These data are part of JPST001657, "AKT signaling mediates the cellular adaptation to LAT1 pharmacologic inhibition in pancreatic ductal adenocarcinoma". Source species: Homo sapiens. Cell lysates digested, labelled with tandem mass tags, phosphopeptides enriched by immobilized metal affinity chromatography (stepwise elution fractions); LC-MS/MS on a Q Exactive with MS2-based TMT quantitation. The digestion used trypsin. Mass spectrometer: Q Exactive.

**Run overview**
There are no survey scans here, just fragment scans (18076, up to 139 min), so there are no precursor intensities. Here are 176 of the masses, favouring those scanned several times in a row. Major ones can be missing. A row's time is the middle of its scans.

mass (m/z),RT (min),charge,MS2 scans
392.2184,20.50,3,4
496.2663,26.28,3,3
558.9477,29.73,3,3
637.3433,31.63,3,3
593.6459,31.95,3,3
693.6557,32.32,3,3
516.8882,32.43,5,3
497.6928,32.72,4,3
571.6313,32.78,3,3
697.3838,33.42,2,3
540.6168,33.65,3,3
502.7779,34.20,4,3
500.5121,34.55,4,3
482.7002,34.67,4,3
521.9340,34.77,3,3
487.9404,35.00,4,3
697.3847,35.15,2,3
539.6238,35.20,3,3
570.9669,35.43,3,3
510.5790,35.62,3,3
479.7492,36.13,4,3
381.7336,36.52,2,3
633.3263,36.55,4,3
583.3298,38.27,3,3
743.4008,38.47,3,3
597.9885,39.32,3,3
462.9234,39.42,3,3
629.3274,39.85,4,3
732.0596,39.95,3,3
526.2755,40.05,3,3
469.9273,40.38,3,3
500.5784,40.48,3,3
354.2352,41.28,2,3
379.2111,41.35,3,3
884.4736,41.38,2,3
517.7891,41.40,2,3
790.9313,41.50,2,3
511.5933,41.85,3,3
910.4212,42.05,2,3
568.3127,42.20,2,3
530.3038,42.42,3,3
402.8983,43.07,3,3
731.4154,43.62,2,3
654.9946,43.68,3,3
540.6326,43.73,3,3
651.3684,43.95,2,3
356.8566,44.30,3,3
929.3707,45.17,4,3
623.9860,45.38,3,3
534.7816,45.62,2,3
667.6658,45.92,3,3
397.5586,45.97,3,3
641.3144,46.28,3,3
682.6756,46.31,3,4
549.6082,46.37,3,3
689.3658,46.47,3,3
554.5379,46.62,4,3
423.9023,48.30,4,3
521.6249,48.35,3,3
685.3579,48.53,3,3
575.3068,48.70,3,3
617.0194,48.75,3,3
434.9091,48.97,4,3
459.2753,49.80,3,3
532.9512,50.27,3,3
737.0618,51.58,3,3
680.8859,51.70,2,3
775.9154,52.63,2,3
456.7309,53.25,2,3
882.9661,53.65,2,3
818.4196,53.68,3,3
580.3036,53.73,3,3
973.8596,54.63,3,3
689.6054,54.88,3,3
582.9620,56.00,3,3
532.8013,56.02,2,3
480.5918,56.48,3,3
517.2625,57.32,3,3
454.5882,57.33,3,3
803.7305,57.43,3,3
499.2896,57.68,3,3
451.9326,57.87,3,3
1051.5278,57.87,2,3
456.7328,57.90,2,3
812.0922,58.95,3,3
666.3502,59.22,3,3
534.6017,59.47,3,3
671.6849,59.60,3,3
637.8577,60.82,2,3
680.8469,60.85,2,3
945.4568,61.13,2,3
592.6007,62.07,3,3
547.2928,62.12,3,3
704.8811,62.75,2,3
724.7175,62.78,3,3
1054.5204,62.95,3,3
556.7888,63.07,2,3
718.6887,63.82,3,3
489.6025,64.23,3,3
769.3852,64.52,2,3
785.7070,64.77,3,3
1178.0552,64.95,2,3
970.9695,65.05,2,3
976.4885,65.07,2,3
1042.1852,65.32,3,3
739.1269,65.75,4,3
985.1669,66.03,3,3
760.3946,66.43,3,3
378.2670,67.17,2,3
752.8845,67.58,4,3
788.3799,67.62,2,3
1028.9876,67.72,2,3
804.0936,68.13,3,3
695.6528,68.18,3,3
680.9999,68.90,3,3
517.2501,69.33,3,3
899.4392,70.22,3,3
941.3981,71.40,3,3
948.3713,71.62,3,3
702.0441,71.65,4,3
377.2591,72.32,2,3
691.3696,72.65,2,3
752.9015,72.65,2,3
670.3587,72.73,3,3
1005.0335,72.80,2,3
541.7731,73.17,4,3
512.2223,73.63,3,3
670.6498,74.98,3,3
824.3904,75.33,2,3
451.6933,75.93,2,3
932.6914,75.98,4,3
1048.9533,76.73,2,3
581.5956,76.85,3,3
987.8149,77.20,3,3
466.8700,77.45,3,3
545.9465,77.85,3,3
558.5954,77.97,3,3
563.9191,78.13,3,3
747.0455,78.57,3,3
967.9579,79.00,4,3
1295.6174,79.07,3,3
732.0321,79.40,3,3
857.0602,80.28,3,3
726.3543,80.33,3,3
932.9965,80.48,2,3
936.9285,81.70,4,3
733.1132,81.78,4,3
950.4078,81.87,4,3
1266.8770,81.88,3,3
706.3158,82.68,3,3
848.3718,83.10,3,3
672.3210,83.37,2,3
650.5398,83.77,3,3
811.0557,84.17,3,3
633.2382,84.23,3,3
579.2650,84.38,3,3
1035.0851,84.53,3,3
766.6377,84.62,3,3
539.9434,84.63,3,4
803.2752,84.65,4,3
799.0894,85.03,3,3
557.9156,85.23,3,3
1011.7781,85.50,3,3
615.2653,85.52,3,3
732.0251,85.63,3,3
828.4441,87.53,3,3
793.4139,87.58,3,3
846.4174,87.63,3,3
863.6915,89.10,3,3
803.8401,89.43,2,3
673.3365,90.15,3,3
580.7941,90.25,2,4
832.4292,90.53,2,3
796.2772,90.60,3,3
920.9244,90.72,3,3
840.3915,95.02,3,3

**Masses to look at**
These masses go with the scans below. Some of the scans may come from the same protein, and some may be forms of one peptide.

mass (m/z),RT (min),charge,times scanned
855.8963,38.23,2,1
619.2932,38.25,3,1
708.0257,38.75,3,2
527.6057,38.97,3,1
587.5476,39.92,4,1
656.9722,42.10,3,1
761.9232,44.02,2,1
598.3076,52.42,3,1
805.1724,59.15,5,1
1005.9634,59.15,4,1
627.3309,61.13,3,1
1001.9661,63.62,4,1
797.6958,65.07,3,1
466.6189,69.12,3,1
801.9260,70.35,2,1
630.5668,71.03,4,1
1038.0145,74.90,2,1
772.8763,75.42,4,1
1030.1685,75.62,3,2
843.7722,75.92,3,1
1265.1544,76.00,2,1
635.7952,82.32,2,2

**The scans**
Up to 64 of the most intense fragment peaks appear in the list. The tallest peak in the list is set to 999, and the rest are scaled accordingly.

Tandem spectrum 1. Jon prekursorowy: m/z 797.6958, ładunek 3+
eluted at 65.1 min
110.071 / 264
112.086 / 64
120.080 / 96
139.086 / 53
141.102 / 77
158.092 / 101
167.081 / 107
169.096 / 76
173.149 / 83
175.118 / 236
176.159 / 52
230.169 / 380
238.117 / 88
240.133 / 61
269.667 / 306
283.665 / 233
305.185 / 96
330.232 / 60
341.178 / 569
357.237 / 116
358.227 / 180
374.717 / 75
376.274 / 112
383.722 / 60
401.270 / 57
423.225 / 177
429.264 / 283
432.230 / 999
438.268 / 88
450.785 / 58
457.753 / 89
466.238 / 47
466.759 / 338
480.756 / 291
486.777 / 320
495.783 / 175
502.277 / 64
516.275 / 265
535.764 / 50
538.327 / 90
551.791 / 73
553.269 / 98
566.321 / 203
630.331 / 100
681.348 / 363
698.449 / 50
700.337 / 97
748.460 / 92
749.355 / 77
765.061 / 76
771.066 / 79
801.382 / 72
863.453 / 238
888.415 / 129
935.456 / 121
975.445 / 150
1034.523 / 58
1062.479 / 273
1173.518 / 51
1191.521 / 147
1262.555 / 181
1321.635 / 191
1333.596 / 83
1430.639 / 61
Proposed sequence: (+229.16)-QAHDLS(+79.97)PAAESSSTFSFSGR
P(correct): 99%
Runners-up: none found
From: Supervillin (SVIL, O95425)
Fragment matches: 175.118 is y1 +R | 466.238 is y4 +FSG | 553.269 is y5 +S | 700.337 is y6 +F | 801.382 is y7 +T | 888.415 is y8 +S | 975.445 is y9 +S | 1062.479 is y10 +S | 1191.521 is y11 +E | 1262.555 is y12 +A | 1333.596 is y13 +A | 1430.639 is y14 +P | 358.227 is b1 +(+229.16)-Q | 429.264 is b2 +A | 566.321 is b3 +H | 283.665 is b3^2 | 681.348 is b4 +D | 341.178 is b4^2 | 158.092 is y1-17 | 1173.518 is y11-18 | 863.453 is b6-98 | 432.230 is b6-98^2 | 480.756 is b7-98^2 | 516.275 is b8-98^2 | 551.791 is b9-98^2 | 330.232 is a1 | 401.270 is a2 | 538.327 is a3 | 141.102 is int PA-28 | 169.096 is int PA | 240.133 is int PAA | 110.071 is imm. H | 112.086 is imm. R-17 | 120.080 is imm. F | 230.169 is tag ion

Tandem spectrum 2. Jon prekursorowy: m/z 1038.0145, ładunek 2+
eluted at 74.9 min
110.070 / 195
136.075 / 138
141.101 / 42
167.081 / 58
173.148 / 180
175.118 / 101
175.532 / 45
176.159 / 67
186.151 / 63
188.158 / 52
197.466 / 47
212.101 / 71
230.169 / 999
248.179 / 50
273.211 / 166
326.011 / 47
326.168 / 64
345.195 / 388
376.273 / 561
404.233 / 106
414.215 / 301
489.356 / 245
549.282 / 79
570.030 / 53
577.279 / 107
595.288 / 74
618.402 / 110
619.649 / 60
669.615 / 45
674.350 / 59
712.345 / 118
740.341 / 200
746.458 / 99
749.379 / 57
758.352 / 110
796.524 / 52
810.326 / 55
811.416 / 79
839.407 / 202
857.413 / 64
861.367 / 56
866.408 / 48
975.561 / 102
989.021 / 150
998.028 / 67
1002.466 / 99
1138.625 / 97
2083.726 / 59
Proposed sequence: (+229.16)-DS(+79.97)YYVYTQQELK(+229.16)
P(correct): 99%
Runners-up: none found
From: Dedicator of cytokinesis protein 5 (DOCK5, Q9H7D0)
Fragment matches: 376.273 is y1 +K(+229.16) | 489.356 is y2 +L | 618.402 is y3 +E | 746.458 is y4 +Q | 975.561 is y6 +TQ | 1138.625 is y7 +Y | 345.195 is b1 +(+229.16)-D | 414.215 is b2-98 | 577.279 is b3-98 | 740.341 is b4-98 | 839.407 is b5-98 | 1002.466 is b6-98 | 989.021 is precursor-98^2 | 136.075 is imm. Y | 230.169 is tag ion

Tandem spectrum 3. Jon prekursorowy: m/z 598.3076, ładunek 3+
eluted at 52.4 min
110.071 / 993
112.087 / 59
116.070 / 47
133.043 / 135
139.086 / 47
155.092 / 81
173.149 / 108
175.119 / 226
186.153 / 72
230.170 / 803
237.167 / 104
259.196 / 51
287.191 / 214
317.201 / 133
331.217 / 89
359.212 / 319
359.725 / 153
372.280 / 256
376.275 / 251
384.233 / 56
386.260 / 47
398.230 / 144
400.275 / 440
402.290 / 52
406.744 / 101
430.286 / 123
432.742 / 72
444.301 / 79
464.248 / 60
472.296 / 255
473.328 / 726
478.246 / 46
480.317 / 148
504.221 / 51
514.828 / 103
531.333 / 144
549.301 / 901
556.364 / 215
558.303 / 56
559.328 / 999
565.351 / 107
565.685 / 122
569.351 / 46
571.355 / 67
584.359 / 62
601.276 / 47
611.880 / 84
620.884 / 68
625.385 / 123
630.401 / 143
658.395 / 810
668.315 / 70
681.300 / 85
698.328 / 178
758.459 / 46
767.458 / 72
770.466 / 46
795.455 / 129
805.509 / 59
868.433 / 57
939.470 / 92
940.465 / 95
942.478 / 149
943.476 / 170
Proposed sequence: (+229.16)-SLEVHC(+57.02)PST(+79.97)PK(+229.16)
P(correct): 95%
Runners-up: (+229.16)-SLEVHC(+57.02)PS(+79.97)TPK(+229.16) (5%)
From: CASP8-associated protein 2 (CASP8AP2, Q9UKL3)
Fragment matches (top candidate): 376.275 is y1 +K(+229.16) | 473.328 is y2 +P | 237.167 is y2^2 | 317.201 is b1 +(+229.16)-S | 430.286 is b2 +L | 559.328 is b3 +E | 658.395 is b4 +V | 795.455 is b5 +H | 398.230 is b5^2 | 478.246 is b6^2 +C(+57.02) | 556.364 is y3-98 | 402.290 is a2 | 531.333 is a3 | 630.401 is a4 | 767.458 is a5 | 110.071 is imm. H | 133.043 is imm. C(cam) | 230.170 is tag ion

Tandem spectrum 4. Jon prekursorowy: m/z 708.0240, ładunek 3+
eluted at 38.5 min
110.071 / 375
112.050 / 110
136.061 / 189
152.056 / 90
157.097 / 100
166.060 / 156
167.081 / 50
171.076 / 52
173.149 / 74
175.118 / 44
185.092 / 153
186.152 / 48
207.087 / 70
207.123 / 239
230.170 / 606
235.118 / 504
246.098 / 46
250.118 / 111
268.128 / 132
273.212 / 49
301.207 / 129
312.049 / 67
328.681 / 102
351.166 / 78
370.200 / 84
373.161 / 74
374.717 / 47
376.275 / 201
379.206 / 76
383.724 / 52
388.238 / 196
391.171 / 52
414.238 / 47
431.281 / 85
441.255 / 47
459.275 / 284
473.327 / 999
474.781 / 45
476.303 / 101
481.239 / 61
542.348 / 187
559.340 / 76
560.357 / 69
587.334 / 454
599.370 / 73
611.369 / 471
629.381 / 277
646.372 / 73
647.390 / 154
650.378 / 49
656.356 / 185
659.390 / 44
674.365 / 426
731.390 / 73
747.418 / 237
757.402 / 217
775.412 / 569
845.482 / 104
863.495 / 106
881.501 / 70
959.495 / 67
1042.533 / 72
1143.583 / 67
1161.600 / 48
Proposed sequence: (+229.16)-ASAQSTPSTT(+79.97)PHSSPK(+229.16)
P(correct): 55%
Runners-up: (+229.16)-ASAQSTPST(+79.97)TPHSSPK(+229.16) (20%); (+229.16)-ASAQSTPSTTPHSS(+79.97)PK(+229.16) (10%); (+229.16)-ASAQSTPSTTPHS(+79.97)SPK(+229.16) (5%)
From: Putative monooxygenase p33MONOX (KIAA1191, Q96A73)
Fragment matches (top candidate): 376.275 is y1 +K(+229.16) | 473.327 is y2 +P | 560.357 is y3 +S | 647.390 is y4 +S | 881.501 is y6 +PH | 441.255 is y6^2 | 301.207 is b1 +(+229.16)-A | 388.238 is b2 +S | 459.275 is b3 +A | 587.334 is b4 +Q | 674.365 is b5 +S | 775.412 is b6 +T | 959.495 is b8 +PS | 542.348 is y3-18 | 629.381 is y4-18 | 383.724 is y5-18^2 | 863.495 is y6-18 | 656.356 is b5-18 | 757.402 is b6-18 | 1042.533 is b9-18 | 1143.583 is b10-98 | 273.212 is a1 | 431.281 is a3 | 559.340 is a4 | 646.372 is a5 | 747.418 is a6 | 157.097 is int PS-28 | 167.081 is int PS-18 | 185.092 is int PS | 207.123 is int PH-28 | 235.118 is int PH | 110.071 is imm. H | 230.170 is tag ion

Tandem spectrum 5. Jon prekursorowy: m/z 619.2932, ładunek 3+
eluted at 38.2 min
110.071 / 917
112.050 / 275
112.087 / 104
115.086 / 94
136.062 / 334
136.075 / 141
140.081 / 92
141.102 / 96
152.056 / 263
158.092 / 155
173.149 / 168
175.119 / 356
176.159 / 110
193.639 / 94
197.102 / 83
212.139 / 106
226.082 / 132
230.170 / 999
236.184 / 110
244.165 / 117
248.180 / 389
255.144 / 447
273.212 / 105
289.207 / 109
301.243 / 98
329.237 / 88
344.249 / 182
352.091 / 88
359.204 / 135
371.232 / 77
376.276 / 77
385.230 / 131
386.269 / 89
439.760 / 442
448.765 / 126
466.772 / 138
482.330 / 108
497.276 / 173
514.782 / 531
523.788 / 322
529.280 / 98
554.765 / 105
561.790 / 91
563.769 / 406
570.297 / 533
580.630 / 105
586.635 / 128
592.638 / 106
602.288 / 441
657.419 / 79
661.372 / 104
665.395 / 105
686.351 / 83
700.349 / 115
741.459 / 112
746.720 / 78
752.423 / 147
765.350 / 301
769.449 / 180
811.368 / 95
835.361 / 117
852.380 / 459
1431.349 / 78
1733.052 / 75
Proposed sequence: (+229.16)-RLSGGS(+79.97)HSYGGESPR
P(correct): 60%
Runners-up: (+229.16)-RLS(+79.97)GGSHSYGGESPR (40%)
From: Rap guanine nucleotide exchange factor 1 (RAPGEF1, Q13905)
Fragment matches (top candidate): 175.119 is y1 +R | 359.204 is y3 +SP | 602.288 is y6 +GGE | 765.350 is y7 +Y | 852.380 is y8 +S | 386.269 is b1 +(+229.16)-R | 193.639 is b1^2 | 158.092 is y1-17 | 255.144 is y2-17 | 835.361 is y8-17 | 482.330 is b2-17 | 769.449 is b6-98 | 385.230 is b6-98^2 | 497.276 is b8-98^2 | 700.349 is b12-98^2 | 586.635 is precursor-98^3 | 110.071 is imm. H | 112.087 is imm. R-17 | 136.075 is imm. Y | 230.170 is tag ion

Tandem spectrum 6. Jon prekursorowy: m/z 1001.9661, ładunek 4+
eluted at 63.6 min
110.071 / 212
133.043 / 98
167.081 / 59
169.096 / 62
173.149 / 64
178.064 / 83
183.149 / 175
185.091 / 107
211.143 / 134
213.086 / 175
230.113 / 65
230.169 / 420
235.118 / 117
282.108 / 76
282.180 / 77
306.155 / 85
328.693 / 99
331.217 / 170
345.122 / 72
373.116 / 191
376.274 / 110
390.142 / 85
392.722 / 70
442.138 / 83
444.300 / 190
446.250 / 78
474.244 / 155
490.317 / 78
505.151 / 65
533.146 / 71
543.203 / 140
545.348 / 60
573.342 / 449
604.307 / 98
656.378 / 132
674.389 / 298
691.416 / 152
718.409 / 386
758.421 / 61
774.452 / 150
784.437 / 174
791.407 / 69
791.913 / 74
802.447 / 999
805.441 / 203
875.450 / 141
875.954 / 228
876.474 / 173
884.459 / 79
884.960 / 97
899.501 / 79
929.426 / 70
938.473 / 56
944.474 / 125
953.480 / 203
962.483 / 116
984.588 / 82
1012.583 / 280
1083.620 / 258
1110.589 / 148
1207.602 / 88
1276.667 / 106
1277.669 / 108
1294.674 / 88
Proposed sequence: (+229.16)-TLETQPLAPDC(+57.02)C(+57.02)PSDQDPAPAHPS(+79.97)PHASPMNK(+229.16)
P(correct): 85%
Runners-up: (+229.16)-TLETQPLAPDC(+57.02)C(+57.02)PS(+79.97)DQDPAPAHPSPHASPMNK(+229.16) (15%)
From: Telomerase Cajal body protein 1 (WRAP53, Q9BUR4)
Fragment matches (top candidate): 376.274 is y1 +K(+229.16) | 490.317 is y2 +N | 718.409 is y4 +PM | 805.441 is y5 +S | 876.474 is y6 +A | 1110.589 is y8 +PH | 331.217 is b1 +(+229.16)-T | 444.300 is b2 +L | 573.342 is b3 +E | 674.389 is b4 +T | 802.447 is b5 +Q | 899.501 is b6 +P | 1012.583 is b7 +L | 1083.620 is b8 +A | 1276.667 is y10-98 | 791.407 is y13-98^2 | 875.450 is y15-98^2 | 656.378 is b4-18 | 784.437 is b5-18 | 545.348 is a3 | 774.452 is a5 | 984.588 is a7 | 167.081 is int PS-18 | 169.096 is int AP | 183.149 is int PL-28 | 185.091 is int PS | 211.143 is int PL | 213.086 is int PD | 230.113 is int TQ | 235.118 is int HP | 282.180 is int PLA | 306.155 is int PAH | 345.122 is int C(+57.02)PS | 373.116 is int PDC(+57.02) | 474.244 is int PAPAH | 505.151 is int C(+57.02)C(+57.02)PS | 533.146 is int PDC(+57.02)C(+57.02) | 543.203 is int PSDQD | 110.071 is imm. H | 133.043 is imm. C(cam) | 230.169 is tag ion | 791.913 is y13-98^2 M+1 | 875.954 is y15-98^2 M+1 | 1277.669 is y10-98 M+1

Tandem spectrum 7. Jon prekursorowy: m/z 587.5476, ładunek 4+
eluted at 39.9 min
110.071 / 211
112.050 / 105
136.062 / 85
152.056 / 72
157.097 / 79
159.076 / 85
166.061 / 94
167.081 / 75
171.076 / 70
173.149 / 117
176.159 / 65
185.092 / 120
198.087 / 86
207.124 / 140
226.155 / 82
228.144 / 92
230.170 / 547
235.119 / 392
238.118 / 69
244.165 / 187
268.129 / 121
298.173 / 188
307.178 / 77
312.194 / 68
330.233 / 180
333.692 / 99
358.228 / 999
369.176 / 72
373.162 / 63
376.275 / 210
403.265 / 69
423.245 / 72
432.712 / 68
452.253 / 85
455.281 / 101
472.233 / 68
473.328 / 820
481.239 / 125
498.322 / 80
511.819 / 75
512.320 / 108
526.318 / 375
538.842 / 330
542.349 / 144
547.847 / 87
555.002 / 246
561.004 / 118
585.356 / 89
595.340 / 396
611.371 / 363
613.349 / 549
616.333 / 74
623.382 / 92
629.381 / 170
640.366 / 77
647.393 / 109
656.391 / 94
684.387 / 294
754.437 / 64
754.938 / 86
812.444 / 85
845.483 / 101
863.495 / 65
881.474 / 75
Proposed sequence: (+229.16)-QPASAQSTPSTTPHSS(+79.97)PK(+229.16)
P(correct): 95%
Runners-up: none found
From: Putative monooxygenase p33MONOX (KIAA1191, Q96A73)
Fragment matches: 376.275 is y1 +K(+229.16) | 473.328 is y2 +P | 432.712 is y5^2 +HSS(+79.97) | 481.239 is y6^2 +P | 358.228 is b1 +(+229.16)-Q | 455.281 is b2 +P | 526.318 is b3 +A | 613.349 is b4 +S | 684.387 is b5 +A | 812.444 is b6 +Q | 542.349 is y3-98 | 629.381 is y4-98 | 863.495 is y6-98 | 472.233 is y6-18^2 | 595.340 is b4-18 | 881.474 is b7-18 | 330.233 is a1 | 498.322 is a3 | 585.356 is a4 | 656.391 is a5 | 157.097 is int PS-28 | 159.076 is int AS | 167.081 is int PS-18 | 185.092 is int PS | 207.124 is int PH-28 | 235.119 is int PH | 110.071 is imm. H | 230.170 is tag ion

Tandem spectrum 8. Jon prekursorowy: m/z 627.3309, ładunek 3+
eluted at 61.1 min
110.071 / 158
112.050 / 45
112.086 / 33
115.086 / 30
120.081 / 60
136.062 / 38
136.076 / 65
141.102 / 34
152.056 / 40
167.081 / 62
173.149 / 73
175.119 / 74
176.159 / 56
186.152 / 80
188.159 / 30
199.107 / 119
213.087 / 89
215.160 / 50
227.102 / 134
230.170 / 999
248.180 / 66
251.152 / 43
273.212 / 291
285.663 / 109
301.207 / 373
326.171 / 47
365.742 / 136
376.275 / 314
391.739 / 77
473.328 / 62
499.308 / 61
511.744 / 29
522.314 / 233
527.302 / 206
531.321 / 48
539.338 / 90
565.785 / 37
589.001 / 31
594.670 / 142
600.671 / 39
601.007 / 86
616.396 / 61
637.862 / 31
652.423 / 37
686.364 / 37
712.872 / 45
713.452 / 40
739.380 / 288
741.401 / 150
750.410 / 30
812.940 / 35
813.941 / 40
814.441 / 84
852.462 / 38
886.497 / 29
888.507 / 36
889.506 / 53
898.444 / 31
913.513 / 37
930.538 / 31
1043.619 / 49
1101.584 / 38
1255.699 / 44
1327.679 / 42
Proposed sequence: (+229.16)-APEPDLMS(+79.97)PTRK(+229.16)
P(correct): 99%
Runners-up: none found
From: Dedicator of cytokinesis protein 5 (DOCK5, Q9H7D0)
Fragment matches: 376.275 is y1 +K(+229.16) | 365.742 is y4^2 +PTR | 301.207 is b1 +(+229.16)-A | 527.302 is b3 +PE | 739.380 is b5 +PD | 852.462 is b6 +L | 616.396 is y3-17 | 713.452 is y4-17 | 930.538 is y6-98 | 1043.619 is y7-98 | 522.314 is y7-98^2 | 1255.699 is y9-98 | 741.401 is y11-98^2 | 273.212 is a1 | 499.308 is a3 | 594.670 is precursor-98^3 | 199.107 is int PT | 213.087 is int PD | 227.102 is int PE | 326.171 is int PDL | 112.086 is imm. R-17 | 230.170 is tag ion

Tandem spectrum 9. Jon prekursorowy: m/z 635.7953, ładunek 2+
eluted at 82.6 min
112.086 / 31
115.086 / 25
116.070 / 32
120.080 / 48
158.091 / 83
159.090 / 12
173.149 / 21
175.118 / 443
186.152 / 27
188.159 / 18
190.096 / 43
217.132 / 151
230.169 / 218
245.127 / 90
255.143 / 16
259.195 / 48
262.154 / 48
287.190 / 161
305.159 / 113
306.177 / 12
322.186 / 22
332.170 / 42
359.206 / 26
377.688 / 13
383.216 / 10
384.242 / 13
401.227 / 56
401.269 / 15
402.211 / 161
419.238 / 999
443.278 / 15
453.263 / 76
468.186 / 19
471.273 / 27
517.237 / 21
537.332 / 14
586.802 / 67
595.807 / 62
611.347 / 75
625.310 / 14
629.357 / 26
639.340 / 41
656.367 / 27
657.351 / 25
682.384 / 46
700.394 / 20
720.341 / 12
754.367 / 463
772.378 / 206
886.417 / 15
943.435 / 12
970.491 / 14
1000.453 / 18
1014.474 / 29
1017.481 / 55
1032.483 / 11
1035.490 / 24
Proposed sequence: (+229.16)-GPS(+79.97)WDPFR
P(correct): 99%
Runners-up: none found
From: Heat shock protein beta-1 (HSPB1, P04792)
Fragment matches: 175.118 is y1 +R | 322.186 is y2 +F | 419.238 is y3 +P | 720.341 is y5 +WD | 287.190 is b1 +(+229.16)-G | 384.242 is b2 +P | 158.091 is y1-17 | 305.159 is y2-17 | 401.227 is y3-18 | 402.211 is y3-17 | 517.237 is y4-17 | 886.417 is y7-98 | 453.263 is b3-98 | 639.340 is b4-98 | 754.367 is b5-98 | 259.195 is a1 | 586.802 is precursor-98^2 | 217.132 is int PF-28 | 245.127 is int PF | 112.086 is imm. R-17 | 120.080 is imm. F | 159.090 is imm. W | 230.169 is tag ion

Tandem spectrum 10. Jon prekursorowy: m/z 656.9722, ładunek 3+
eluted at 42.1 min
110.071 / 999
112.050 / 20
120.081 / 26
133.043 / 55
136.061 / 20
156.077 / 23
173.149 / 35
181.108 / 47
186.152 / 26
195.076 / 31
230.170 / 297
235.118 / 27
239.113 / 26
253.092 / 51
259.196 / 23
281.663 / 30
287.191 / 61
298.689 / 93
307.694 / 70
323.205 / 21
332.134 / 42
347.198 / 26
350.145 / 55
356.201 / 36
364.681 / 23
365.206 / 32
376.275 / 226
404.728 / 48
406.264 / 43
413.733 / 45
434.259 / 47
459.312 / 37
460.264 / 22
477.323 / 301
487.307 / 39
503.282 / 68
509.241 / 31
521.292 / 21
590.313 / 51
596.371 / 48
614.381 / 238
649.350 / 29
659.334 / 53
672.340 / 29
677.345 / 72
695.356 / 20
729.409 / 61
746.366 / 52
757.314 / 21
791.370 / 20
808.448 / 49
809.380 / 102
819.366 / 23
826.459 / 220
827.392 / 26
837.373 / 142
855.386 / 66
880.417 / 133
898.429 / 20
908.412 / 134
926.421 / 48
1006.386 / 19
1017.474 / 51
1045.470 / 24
Proposed sequence: (+229.16)-GFSS(+79.97)SC(+57.02)AHPDHTK(+229.16)
P(correct): 55%
Runners-up: (+229.16)-GFSSS(+79.97)C(+57.02)AHPDHTK(+229.16) (25%); (+229.16)-GFS(+79.97)SSC(+57.02)AHPDHTK(+229.16) (15%)
From: Isoform 2 of ATP-dependent RNA helicase DHX30 (DHX30, Q7L2E3-2)
Fragment matches (top candidate): 376.275 is y1 +K(+229.16) | 477.323 is y2 +T | 614.381 is y3 +H | 307.694 is y3^2 | 729.409 is y4 +D | 365.206 is y4^2 | 826.459 is y5 +P | 413.733 is y5^2 | 287.191 is b1 +(+229.16)-G | 434.259 is b2 +F | 521.292 is b3 +S | 1006.386 is b7 | 459.312 is y2-18 | 596.371 is y3-18 | 298.689 is y3-18^2 | 356.201 is y4-18^2 | 808.448 is y5-18 | 404.728 is y5-18^2 | 503.282 is b3-18 | 590.313 is b4-98 | 677.345 is b5-98 | 757.314 is b5-18 | 837.373 is b6-98 | 908.412 is b7-98 | 1045.470 is b8-98 | 259.196 is a1 | 406.264 is a2 | 235.118 is int HP | 239.113 is int HT | 253.092 is int DH | 350.145 is int HPD | 110.071 is imm. H | 120.081 is imm. F | 133.043 is imm. C(cam) | 230.170 is tag ion

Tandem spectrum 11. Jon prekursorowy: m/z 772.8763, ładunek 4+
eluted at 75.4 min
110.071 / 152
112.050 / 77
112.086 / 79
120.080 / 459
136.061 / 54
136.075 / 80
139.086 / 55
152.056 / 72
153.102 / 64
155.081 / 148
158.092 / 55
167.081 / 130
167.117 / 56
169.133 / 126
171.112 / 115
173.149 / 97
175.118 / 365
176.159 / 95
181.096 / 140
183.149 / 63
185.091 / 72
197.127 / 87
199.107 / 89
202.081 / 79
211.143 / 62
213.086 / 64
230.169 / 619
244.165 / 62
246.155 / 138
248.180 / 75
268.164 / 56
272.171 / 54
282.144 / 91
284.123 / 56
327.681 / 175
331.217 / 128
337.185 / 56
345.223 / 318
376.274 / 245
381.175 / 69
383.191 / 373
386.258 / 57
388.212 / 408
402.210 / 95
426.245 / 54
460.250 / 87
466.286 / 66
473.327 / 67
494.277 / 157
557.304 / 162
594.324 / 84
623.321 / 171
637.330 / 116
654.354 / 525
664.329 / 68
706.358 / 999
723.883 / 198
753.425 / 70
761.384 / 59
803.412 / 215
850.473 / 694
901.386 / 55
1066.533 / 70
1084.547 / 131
Proposed sequence: (+229.16)-TYET(+79.97)PPPSPGLDPTFSNQPVPPDAVR
P(correct): 98%
Runners-up: none found
From: MAGUK p55 subfamily member 2 (MPP2, Q14168)
Fragment matches: 175.118 is y1 +R | 345.223 is y3 +AV | 460.250 is y4 +D | 557.304 is y5 +P | 654.354 is y6 +P | 327.681 is y6^2 | 753.425 is y7 +V | 850.473 is y8 +P | 331.217 is b1 +(+229.16)-T | 494.277 is b2 +Y | 623.321 is b3 +E | 901.386 is b5 +T(+79.97)P | 158.092 is y1-17 | 637.330 is y6-17 | 706.358 is b4-98 | 803.412 is b5-98 | 1084.547 is b8-98 | 466.286 is a2 | 155.081 is int PG | 167.081 is int PS-18 | 169.133 is int PV-28 | 171.112 is int GL | 181.096 is int PT-18 | 185.091 is int PS | 197.127 is int PV | 199.107 is int PT | 202.081 is int SN | 213.086 is int DP | 268.164 is int PGL | 282.144 is int PPS | 284.123 is int PDA | 381.175 is int PPDA | 383.191 is int PGLD | 112.086 is imm. R-17 | 120.080 is imm. F | 136.075 is imm. Y | 230.169 is tag ion

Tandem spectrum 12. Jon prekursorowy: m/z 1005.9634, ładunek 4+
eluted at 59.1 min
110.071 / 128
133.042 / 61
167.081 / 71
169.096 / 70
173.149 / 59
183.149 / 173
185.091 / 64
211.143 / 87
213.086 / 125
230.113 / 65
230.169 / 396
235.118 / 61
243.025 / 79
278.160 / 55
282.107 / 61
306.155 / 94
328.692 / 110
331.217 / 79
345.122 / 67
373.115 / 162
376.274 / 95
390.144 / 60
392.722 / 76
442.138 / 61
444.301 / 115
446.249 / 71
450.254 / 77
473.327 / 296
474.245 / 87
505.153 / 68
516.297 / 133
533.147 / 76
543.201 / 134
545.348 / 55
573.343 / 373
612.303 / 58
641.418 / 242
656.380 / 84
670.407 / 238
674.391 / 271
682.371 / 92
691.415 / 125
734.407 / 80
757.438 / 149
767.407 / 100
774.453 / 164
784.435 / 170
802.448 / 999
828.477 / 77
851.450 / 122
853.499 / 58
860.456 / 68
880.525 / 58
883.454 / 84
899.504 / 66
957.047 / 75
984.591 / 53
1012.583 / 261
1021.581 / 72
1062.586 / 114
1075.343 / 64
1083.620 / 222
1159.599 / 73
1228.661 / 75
Relative to scan 6, the neutral mass is about 15.99 Da heavier. Recurring here: scan 6's b2, b3, b4, b5, b6, b7, b8 and y1. Moved by the same mass: scan 6's y4 to 734.407.
Proposed sequence: (+229.16)-TLETQPLAPDC(+57.02)C(+57.02)PSDQDPAPAHPSPHAS(+79.97)PM(+15.99)NK(+229.16)
P(correct): 55%
Runners-up: (+229.16)-TLETQPLAPDC(+57.02)C(+57.02)PSDQDPAPAHPS(+79.97)PHASPM(+15.99)NK(+229.16) (35%)
From: Telomerase Cajal body protein 1 (WRAP53, Q9BUR4)
Fragment matches (top candidate): 376.274 is y1 +K(+229.16) | 734.407 is y4 +PM(+15.99)N | 331.217 is b1 +(+229.16)-T | 444.301 is b2 +L | 573.343 is b3 +E | 674.391 is b4 +T | 802.448 is b5 +Q | 899.504 is b6 +P | 1012.583 is b7 +L | 1083.620 is b8 +A | 670.407 is y4-64 | 883.454 is y15-98^2 | 656.380 is b4-18 | 784.435 is b5-18 | 545.348 is a3 | 774.453 is a5 | 984.591 is a7 | 306.155 is int PAH | 345.122 is int C(+57.02)PS | 373.115 is int PDC(+57.02) | 474.245 is int PAPAH | 505.153 is int C(+57.02)C(+57.02)PS | 533.147 is int PDC(+57.02)C(+57.02) | 543.201 is int PSDQD | 110.071 is imm. H | 133.042 is imm. C(cam) | 230.169 is tag ion

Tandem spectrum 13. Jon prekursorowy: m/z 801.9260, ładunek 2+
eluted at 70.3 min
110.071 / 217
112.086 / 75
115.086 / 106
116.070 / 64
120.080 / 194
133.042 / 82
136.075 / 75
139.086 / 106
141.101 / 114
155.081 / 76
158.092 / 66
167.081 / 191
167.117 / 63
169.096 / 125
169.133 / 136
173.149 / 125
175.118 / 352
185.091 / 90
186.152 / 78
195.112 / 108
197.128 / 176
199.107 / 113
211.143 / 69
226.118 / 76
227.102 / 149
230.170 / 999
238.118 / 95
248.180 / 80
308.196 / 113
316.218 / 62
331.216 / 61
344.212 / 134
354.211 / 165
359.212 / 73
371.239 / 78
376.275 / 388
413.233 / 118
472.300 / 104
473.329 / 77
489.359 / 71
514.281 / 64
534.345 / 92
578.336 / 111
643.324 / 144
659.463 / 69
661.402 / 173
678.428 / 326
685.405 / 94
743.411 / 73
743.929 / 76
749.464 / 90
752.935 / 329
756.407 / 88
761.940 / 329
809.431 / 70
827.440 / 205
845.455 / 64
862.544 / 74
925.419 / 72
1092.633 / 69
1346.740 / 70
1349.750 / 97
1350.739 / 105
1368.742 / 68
Proposed sequence: (+229.16)-NS(+79.97)TELAPPLPVR
P(correct): 95%
Runners-up: none found
From: Dedicator of cytokinesis protein 5 (DOCK5, Q9H7D0)
Fragment matches: 175.118 is y1 +R | 371.239 is y3 +PV | 678.428 is y6 +PPL | 749.464 is y7 +A | 862.544 is y8 +L | 1092.633 is y10 +TE | 344.212 is b1 +(+229.16)-N | 925.419 is b6 | 158.092 is y1-17 | 354.211 is y3-17 | 661.402 is y6-17 | 413.233 is b2-98 | 514.281 is b3-98 | 643.324 is b4-98 | 756.407 is b5-98 | 827.440 is b6-98 | 316.218 is a1 | 752.935 is precursor-98^2 | 308.196 is int PPL | 112.086 is imm. R-17 | 230.170 is tag ion

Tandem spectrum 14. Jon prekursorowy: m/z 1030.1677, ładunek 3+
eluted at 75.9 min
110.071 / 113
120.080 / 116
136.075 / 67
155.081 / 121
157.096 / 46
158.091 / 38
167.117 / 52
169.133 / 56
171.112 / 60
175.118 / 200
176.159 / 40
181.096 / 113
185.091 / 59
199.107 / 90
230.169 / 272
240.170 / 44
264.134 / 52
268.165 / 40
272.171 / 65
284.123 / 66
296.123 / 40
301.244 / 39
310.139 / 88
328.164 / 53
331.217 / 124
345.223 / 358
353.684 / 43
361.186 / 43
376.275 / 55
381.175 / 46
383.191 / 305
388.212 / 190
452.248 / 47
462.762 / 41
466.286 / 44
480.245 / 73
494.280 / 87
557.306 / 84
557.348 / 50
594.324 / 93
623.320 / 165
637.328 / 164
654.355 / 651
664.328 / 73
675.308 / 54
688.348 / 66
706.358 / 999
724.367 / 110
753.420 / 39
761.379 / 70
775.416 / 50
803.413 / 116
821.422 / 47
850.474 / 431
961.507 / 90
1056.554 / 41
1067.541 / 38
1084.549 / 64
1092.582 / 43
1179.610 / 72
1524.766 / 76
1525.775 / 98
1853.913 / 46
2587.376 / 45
Same neutral mass as scan 11, at another charge and at about the same time. A modification may sit on another residue here, which would move the fragments between the two sites. Shared peaks include that scan's b2, b3, y1, y3, y5, y6, y7 and y8.
Proposed sequence: (+229.16)-TYETPPPS(+79.97)PGLDPTFSNQPVPPDAVR
P(correct): 95%
Runners-up: none found
From: MAGUK p55 subfamily member 2 (MPP2, Q14168)
Fragment matches: 175.118 is y1 +R | 345.223 is y3 +AV | 557.306 is y5 +PD | 654.355 is y6 +P | 753.420 is y7 +V | 850.474 is y8 +P | 1092.582 is y10 +NQ | 1179.610 is y11 +S | 1524.766 is y14 +PTF | 331.217 is b1 +(+229.16)-T | 494.280 is b2 +Y | 623.320 is b3 +E | 724.367 is b4 +T | 821.422 is b5 +P | 158.091 is y1-17 | 637.328 is y6-17 | 961.507 is y9-17 | 706.358 is b4-18 | 803.413 is b5-18 | 1084.549 is b8-98 | 466.286 is a2 | 155.081 is int PG | 171.112 is int GL | 181.096 is int TP-18 | 199.107 is int TP | 268.165 is int PGL | 284.123 is int PDA | 310.139 is int PPD | 381.175 is int PPDA | 383.191 is int PGLD | 480.245 is int PGLDP | 675.308 is int PTFSNQ | 120.080 is imm. F | 136.075 is imm. Y | 230.169 is tag ion | 1525.775 is y14 M+1

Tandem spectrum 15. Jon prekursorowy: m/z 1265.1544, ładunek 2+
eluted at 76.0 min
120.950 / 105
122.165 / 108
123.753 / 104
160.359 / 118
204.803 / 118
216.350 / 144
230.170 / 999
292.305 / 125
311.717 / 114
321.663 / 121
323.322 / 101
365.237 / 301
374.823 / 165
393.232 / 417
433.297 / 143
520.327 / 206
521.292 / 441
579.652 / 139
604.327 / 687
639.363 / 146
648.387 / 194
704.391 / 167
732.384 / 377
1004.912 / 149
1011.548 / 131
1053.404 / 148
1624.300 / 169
Proposed sequence: (+229.16)-YQT(+79.97)QPVTLGEVEQVQSGK(+229.16)
P(correct): 85%
Runners-up: none found
From: Supervillin (SVIL, O95425)
Fragment matches: 433.297 is y2 +GK(+229.16) | 520.327 is y3 +S | 648.387 is y4 +Q | 393.232 is b1 +(+229.16)-Y | 521.292 is b2 +Q | 604.327 is b3-98 | 732.384 is b4-98 | 365.237 is a1 | 230.170 is tag ion

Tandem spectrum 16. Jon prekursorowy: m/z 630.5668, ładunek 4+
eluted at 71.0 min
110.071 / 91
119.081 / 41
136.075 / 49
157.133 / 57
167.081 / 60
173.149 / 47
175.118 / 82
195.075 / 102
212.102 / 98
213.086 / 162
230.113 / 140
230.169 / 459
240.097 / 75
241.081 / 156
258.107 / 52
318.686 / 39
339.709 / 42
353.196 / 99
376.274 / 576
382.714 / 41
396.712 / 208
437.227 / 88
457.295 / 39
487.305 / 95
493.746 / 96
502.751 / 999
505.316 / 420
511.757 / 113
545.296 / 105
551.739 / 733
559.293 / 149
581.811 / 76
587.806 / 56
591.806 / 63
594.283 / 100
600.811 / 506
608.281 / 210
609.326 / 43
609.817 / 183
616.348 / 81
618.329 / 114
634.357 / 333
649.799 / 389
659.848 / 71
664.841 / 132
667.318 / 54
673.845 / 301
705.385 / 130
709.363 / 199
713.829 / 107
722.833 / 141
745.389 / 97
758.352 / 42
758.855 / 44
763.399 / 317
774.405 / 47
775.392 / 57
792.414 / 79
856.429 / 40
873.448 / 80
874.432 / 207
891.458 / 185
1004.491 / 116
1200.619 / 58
Proposed sequence: (+229.16)-RSYS(+79.97)SPDITQAIQEEEK(+229.16)
P(correct): 65%
Runners-up: (+229.16)-RSYSS(+79.97)PDITQAIQEEEK(+229.16) (20%); (+229.16)-RS(+79.97)YSSPDITQAIQEEEK(+229.16) (10%)
From: Ubiquitin carboxyl-terminal hydrolase 8 (USP8, P40818)
Fragment matches (top candidate): 376.274 is y1 +K(+229.16) | 505.316 is y2 +E | 634.357 is y3 +E | 763.399 is y4 +E | 891.458 is y5 +Q | 318.686 is b3^2 +(+229.16)-RSY | 551.739 is b7^2 | 608.281 is b8^2 +I | 722.833 is b10^2 +TQ | 758.352 is b11^2 +A | 487.305 is y2-18 | 616.348 is y3-18 | 745.389 is y4-18 | 873.448 is y5-18 | 874.432 is y5-17 | 437.227 is y5-18^2 | 705.385 is b4-98 | 353.196 is b4-98^2 | 792.414 is b5-98 | 396.712 is b5-98^2 | 1004.491 is b7-98 | 502.751 is b7-98^2 | 559.293 is b8-98^2 | 609.817 is b9-98^2 | 649.799 is b9-18^2 | 673.845 is b10-98^2 | 713.829 is b10-18^2 | 709.363 is b11-98^2 | 212.102 is int TQ-18 | 213.086 is int PD | 230.113 is int TQ | 240.097 is int QE-18 | 258.107 is int QE | 136.075 is imm. Y | 230.169 is tag ion | 758.855 is b11^2 M+1

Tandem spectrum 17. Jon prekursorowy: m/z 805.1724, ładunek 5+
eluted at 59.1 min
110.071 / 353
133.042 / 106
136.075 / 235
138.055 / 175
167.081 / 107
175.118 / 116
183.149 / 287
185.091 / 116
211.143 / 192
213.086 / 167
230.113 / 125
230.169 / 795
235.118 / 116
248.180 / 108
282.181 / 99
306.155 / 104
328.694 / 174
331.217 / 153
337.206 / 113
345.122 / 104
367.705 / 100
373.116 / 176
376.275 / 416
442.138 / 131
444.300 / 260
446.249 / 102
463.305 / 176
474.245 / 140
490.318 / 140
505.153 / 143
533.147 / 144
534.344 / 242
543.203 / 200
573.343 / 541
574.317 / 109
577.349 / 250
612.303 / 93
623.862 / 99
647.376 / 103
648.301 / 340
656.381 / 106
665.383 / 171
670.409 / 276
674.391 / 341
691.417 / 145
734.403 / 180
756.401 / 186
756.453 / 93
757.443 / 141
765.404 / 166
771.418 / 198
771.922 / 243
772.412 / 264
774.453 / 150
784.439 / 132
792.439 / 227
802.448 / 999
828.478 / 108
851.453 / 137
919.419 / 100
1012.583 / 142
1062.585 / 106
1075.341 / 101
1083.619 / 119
Proposed sequence: (+229.16)-TLETQPLAPDC(+57.02)C(+57.02)PSDQDPAPAHPSPHAS(+79.97)PM(+15.99)NK(+229.16) at M+1
P(correct): 60%
Runners-up: (+229.16)-TLETQPLAPDC(+57.02)C(+57.02)PSDQDPAPAHPS(+79.97)PHASPM(+15.99)NK(+229.16) at M+1 (25%)
From: Telomerase Cajal body protein 1 (WRAP53, Q9BUR4)
Fragment matches (top candidate): 376.275 is y1 +K(+229.16) | 490.318 is y2 +N | 734.403 is y4 +PM(+15.99) | 367.705 is y4^2 | 331.217 is b1 +(+229.16)-T | 444.300 is b2 +L | 573.343 is b3 +E | 674.391 is b4 +T | 802.448 is b5 +Q | 1012.583 is b7 +PL | 1083.619 is b8 +A | 670.409 is y4-64 | 656.381 is b4-18 | 784.439 is b5-18 | 774.453 is a5 | 282.181 is int PLA | 306.155 is int PAH | 345.122 is int C(+57.02)PS | 373.116 is int PDC(+57.02) | 474.245 is int PAPAH | 505.153 is int C(+57.02)C(+57.02)PS | 533.147 is int PDC(+57.02)C(+57.02) | 543.203 is int PSDQD | 110.071 is imm. H | 133.042 is imm. C(cam) | 230.169 is tag ion

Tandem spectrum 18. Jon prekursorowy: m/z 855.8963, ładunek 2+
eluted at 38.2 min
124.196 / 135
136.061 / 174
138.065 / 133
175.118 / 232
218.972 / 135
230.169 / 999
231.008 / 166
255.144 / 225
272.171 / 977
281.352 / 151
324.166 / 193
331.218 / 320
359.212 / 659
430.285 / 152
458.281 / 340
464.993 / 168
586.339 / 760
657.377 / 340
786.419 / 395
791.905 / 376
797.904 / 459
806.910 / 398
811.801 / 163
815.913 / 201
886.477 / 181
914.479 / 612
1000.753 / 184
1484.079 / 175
Proposed sequence: (+229.16)-EVQAEQPSSSS(+79.97)PR
P(correct): 75%
Runners-up: (+229.16)-EVQAEQPS(+79.97)SSSPR (10%); (+229.16)-EVQAEQPSS(+79.97)SSPR (5%); (+229.16)-EVQAEQPSSS(+79.97)SPR (5%)
From: RNA-binding motif protein, X-linked 2 (RBMX2, Q9Y388)
Fragment matches (top candidate): 175.118 is y1 +R | 272.171 is y2 +P | 359.212 is b1 +(+229.16)-E | 458.281 is b2 +V | 586.339 is b3 +Q | 657.377 is b4 +A | 786.419 is b5 +E | 914.479 is b6 +Q | 255.144 is y2-17 | 331.218 is a1 | 430.285 is a2 | 886.477 is a6 | 806.910 is precursor-98^2 | 230.169 is tag ion

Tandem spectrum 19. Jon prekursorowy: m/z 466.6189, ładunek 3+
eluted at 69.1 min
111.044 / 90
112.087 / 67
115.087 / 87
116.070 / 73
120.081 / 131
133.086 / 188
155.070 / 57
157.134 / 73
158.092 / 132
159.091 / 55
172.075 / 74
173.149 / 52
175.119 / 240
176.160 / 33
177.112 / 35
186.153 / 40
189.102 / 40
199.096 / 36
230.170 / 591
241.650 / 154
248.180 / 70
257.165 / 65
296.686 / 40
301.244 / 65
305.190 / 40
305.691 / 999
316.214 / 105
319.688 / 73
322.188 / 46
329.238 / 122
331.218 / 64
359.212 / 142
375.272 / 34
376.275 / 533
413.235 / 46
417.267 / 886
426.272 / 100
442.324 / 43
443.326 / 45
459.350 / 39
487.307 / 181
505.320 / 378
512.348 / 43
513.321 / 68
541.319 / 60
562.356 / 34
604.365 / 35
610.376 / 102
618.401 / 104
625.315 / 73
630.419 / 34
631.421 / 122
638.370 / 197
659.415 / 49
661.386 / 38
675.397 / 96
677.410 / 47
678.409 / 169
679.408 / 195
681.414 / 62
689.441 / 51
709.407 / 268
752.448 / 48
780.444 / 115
Proposed sequence: (+229.16)-VPDPSPVTK(+229.16)
P(correct): 40%
Runners-up: none found
From: Beta/gamma crystallin domain-containing protein 1 (CRYBG1, Q9Y4K1), if the peptide is right
Fragment matches: 376.275 is y1 +K(+229.16) | 329.238 is b1 +(+229.16)-V | 541.319 is b3 +PD | 638.370 is b4 +P | 301.244 is a1 | 513.321 is a3 | 610.376 is a4 | 230.170 is tag ion

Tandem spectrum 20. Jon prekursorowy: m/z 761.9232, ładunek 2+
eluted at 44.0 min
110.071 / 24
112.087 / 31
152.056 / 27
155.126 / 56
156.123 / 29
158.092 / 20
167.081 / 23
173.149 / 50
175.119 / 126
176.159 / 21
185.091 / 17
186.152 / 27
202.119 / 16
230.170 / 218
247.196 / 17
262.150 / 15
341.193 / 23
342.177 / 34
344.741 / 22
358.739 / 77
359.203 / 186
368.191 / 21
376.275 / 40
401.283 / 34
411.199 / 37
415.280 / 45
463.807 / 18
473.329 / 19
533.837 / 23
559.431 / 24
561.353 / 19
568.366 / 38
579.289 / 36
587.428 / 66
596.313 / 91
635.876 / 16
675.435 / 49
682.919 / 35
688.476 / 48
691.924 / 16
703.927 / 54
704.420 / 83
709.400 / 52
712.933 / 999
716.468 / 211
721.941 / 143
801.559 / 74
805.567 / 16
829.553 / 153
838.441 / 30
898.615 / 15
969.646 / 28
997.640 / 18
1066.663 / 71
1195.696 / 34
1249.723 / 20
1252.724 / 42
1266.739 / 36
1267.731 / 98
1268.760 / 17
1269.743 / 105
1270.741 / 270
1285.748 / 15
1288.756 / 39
Proposed sequence: (+229.16)-K(+229.16)EIPAS(+79.97)PSR
P(correct): 99%
Runners-up: none found
From: G2 and S phase-expressed protein 1 (GTSE1, Q9NYZ3)
Fragment matches: 175.119 is y1 +R | 262.150 is y2 +S | 359.203 is y3 +P | 587.428 is b1 +(+229.16)-K(+229.16) | 716.468 is b2 +E | 829.553 is b3 +I | 463.807 is b4^2 +P | 997.640 is b5 +A | 158.092 is y1-17 | 341.193 is y3-18 | 342.177 is y3-17 | 596.313 is y6-98 | 709.400 is y7-98 | 838.441 is y8-98 | 1066.663 is b6-98 | 533.837 is b6-98^2 | 559.431 is a1 | 688.476 is a2 | 801.559 is a3 | 969.646 is a5 | 712.933 is precursor-98^2 | 167.081 is int PS-18 | 185.091 is int PS | 112.087 is imm. R-17 | 230.170 is tag ion

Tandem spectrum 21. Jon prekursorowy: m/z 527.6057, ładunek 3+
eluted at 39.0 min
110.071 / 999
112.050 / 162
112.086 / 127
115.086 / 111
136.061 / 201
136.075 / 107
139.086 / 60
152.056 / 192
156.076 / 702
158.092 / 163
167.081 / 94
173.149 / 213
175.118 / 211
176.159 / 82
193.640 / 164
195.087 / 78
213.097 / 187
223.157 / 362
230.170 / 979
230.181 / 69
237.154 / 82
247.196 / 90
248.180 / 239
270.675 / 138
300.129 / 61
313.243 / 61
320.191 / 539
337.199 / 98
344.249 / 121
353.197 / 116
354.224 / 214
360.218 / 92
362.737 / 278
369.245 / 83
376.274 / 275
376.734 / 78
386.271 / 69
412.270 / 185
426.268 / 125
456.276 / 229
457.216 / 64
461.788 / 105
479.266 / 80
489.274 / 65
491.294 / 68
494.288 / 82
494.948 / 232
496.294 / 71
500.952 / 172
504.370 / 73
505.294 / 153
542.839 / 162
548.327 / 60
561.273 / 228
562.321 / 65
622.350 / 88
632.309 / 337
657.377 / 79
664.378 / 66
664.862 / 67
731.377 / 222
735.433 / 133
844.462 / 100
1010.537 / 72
Proposed sequence: (+229.16)-RSPS(+79.97)IVASNQGR
P(correct): 90%
Runners-up: none found
From: Actin filament-associated protein 1-like 1 (AFAP1L1, Q8TED9)
Fragment matches: 175.118 is y1 +R | 561.273 is y5 | 632.309 is y6 +A | 731.377 is y7 +V | 844.462 is y8 +I | 386.271 is b1 +(+229.16)-R | 193.640 is b1^2 | 237.154 is b2^2 +S | 158.092 is y1-17 | 457.216 is y4-17 | 1010.537 is y10-98 | 456.276 is b2-17 | 320.191 is b4-98^2 | 376.734 is b5-98^2 | 426.268 is b6-98^2 | 461.788 is b7-98^2 | 562.321 is b9-98^2 | 494.948 is precursor-98^3 | 300.129 is int NQG | 112.086 is imm. R-17 | 230.170 is tag ion

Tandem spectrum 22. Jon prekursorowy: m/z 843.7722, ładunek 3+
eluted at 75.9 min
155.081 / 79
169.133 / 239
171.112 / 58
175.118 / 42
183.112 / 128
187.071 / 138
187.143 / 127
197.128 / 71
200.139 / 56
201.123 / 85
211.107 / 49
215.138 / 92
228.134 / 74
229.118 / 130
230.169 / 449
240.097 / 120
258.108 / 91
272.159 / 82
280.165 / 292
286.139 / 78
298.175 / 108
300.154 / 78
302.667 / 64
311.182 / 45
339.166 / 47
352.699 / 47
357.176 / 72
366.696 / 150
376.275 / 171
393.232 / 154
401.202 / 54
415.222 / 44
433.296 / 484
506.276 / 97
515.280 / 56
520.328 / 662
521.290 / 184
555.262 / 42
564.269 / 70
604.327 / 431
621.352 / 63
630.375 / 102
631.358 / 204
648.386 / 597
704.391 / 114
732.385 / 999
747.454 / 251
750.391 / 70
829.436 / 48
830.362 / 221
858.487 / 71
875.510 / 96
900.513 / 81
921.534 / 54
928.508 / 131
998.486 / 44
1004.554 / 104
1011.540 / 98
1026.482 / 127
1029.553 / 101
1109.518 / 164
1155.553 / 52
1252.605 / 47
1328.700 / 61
The same neutral mass as scan 15, in a different charge state and at about the same time. Shared peaks include scan 15's b1, b2, y2, y3 and y4.
Proposed sequence: (+229.16)-YQT(+79.97)QPVTLGEVEQVQSGK(+229.16)
P(correct): 99%
Runners-up: none found
From: Supervillin (SVIL, O95425)
Fragment matches: 376.275 is y1 +K(+229.16) | 433.296 is y2 +G | 520.328 is y3 +S | 648.386 is y4 +Q | 747.454 is y5 +V | 875.510 is y6 +Q | 1004.554 is y7 +E | 393.232 is b1 +(+229.16)-Y | 521.290 is b2 +Q | 830.362 is b4 +T(+79.97)Q | 1026.482 is b6 +PV | 630.375 is y4-18 | 631.358 is y4-17 | 858.487 is y6-17 | 604.327 is b3-98 | 732.385 is b4-98 | 829.436 is b5-98 | 928.508 is b6-98 | 1029.553 is b7-98 | 1109.518 is b7-18 | 1328.700 is b10-98 | 998.486 is a6 | 169.133 is int PV-28 | 171.112 is int LG | 183.112 is int VT-18 | 187.071 is int GE | 187.143 is int TL-28 | 197.128 is int PV | 200.139 is int QV-28 | 201.123 is int VT | 211.107 is int EV-18 | 215.138 is int TL | 228.134 is int QV | 229.118 is int EV | 240.097 is int EQ-18 | 258.108 is int EQ | 272.159 is int TLG | 280.165 is int PVT-18 | 286.139 is int GEV | 298.175 is int PVT | 300.154 is int LGE | 339.166 is int VEQ-18 | 357.176 is int VEQ | 401.202 is int TLGE | 230.169 is tag ion

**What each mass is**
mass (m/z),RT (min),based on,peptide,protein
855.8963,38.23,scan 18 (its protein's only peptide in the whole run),(+229.16)-EVQAEQPSSSS(+79.97)PR (site uncertain),RBMX2 (rests on one peptide)
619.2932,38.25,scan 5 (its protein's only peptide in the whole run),(+229.16)-RLSGGS(+79.97)HSYGGESPR (site uncertain),RAPGEF1 (rests on one peptide)
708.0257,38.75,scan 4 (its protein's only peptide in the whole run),(+229.16)-ASAQSTPSTT(+79.97)PHSSPK(+229.16) (site uncertain),KIAA1191 (rests on one peptide)
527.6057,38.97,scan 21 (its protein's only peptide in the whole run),(+229.16)-RSPS(+79.97)IVASNQGR,AFAP1L1 (rests on one peptide)
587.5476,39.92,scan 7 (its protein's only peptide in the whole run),(+229.16)-QPASAQSTPSTTPHSS(+79.97)PK(+229.16),KIAA1191 (rests on one peptide)
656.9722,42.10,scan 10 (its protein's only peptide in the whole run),(+229.16)-GFSS(+79.97)SC(+57.02)AHPDHTK(+229.16) (site uncertain),DHX30 (rests on one peptide)
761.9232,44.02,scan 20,(+229.16)-K(+229.16)EIPAS(+79.97)PSR,GTSE1
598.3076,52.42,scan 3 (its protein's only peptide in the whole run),(+229.16)-SLEVHC(+57.02)PST(+79.97)PK(+229.16) (site uncertain),CASP8AP2 (rests on one peptide)
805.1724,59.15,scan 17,(+229.16)-TLETQPLAPDC(+57.02)C(+57.02)PSDQDPAPAHPSPHAS(+79.97)PM(+15.99)NK(+229.16) at M+1 (site uncertain),WRAP53
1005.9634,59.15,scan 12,(+229.16)-TLETQPLAPDC(+57.02)C(+57.02)PSDQDPAPAHPSPHAS(+79.97)PM(+15.99)NK(+229.16) (site uncertain),WRAP53
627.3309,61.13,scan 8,(+229.16)-APEPDLMS(+79.97)PTRK(+229.16),DOCK5
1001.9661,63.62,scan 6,(+229.16)-TLETQPLAPDC(+57.02)C(+57.02)PSDQDPAPAHPS(+79.97)PHASPMNK(+229.16) (site uncertain),WRAP53
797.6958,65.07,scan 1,(+229.16)-QAHDLS(+79.97)PAAESSSTFSFSGR,SVIL
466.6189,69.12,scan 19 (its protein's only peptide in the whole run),(+229.16)-VPDPSPVTK(+229.16) (only a guess),"CRYBG1, if the peptide is right (rests on one peptide)"
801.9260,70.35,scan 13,(+229.16)-NS(+79.97)TELAPPLPVR,DOCK5
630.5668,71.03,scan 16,(+229.16)-RSYS(+79.97)SPDITQAIQEEEK(+229.16) (site uncertain),USP8
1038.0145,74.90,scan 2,(+229.16)-DS(+79.97)YYVYTQQELK(+229.16),DOCK5
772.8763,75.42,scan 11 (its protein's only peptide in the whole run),(+229.16)-TYET(+79.97)PPPSPGLDPTFSNQPVPPDAVR,MPP2 (rests on one peptide)
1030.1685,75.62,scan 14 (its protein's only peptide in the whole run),(+229.16)-TYETPPPS(+79.97)PGLDPTFSNQPVPPDAVR,MPP2 (rests on one peptide)
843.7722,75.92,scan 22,(+229.16)-YQT(+79.97)QPVTLGEVEQVQSGK(+229.16),SVIL
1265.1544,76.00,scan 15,(+229.16)-YQT(+79.97)QPVTLGEVEQVQSGK(+229.16),SVIL
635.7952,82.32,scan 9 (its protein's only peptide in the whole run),(+229.16)-GPS(+79.97)WDPFR,HSPB1 (rests on one peptide)

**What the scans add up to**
- Scans 1, 15 and 22: 2 peptides of Supervillin (SVIL, O95425). These scans cover residues 216-235 and 850-867 of its 2214 residues.
- Scans 2, 8 and 13: 3 peptides of Dedicator of cytokinesis protein 5 (DOCK5, Q9H7D0). These scans cover residues 1286-1297, 1749-1760 and 1833-1844 of its 1870 residues.
- Scans 4 and 7: 2 peptides of Putative monooxygenase p33MONOX (KIAA1191, Q96A73). These scans cover residues 168-185 of its 305 residues.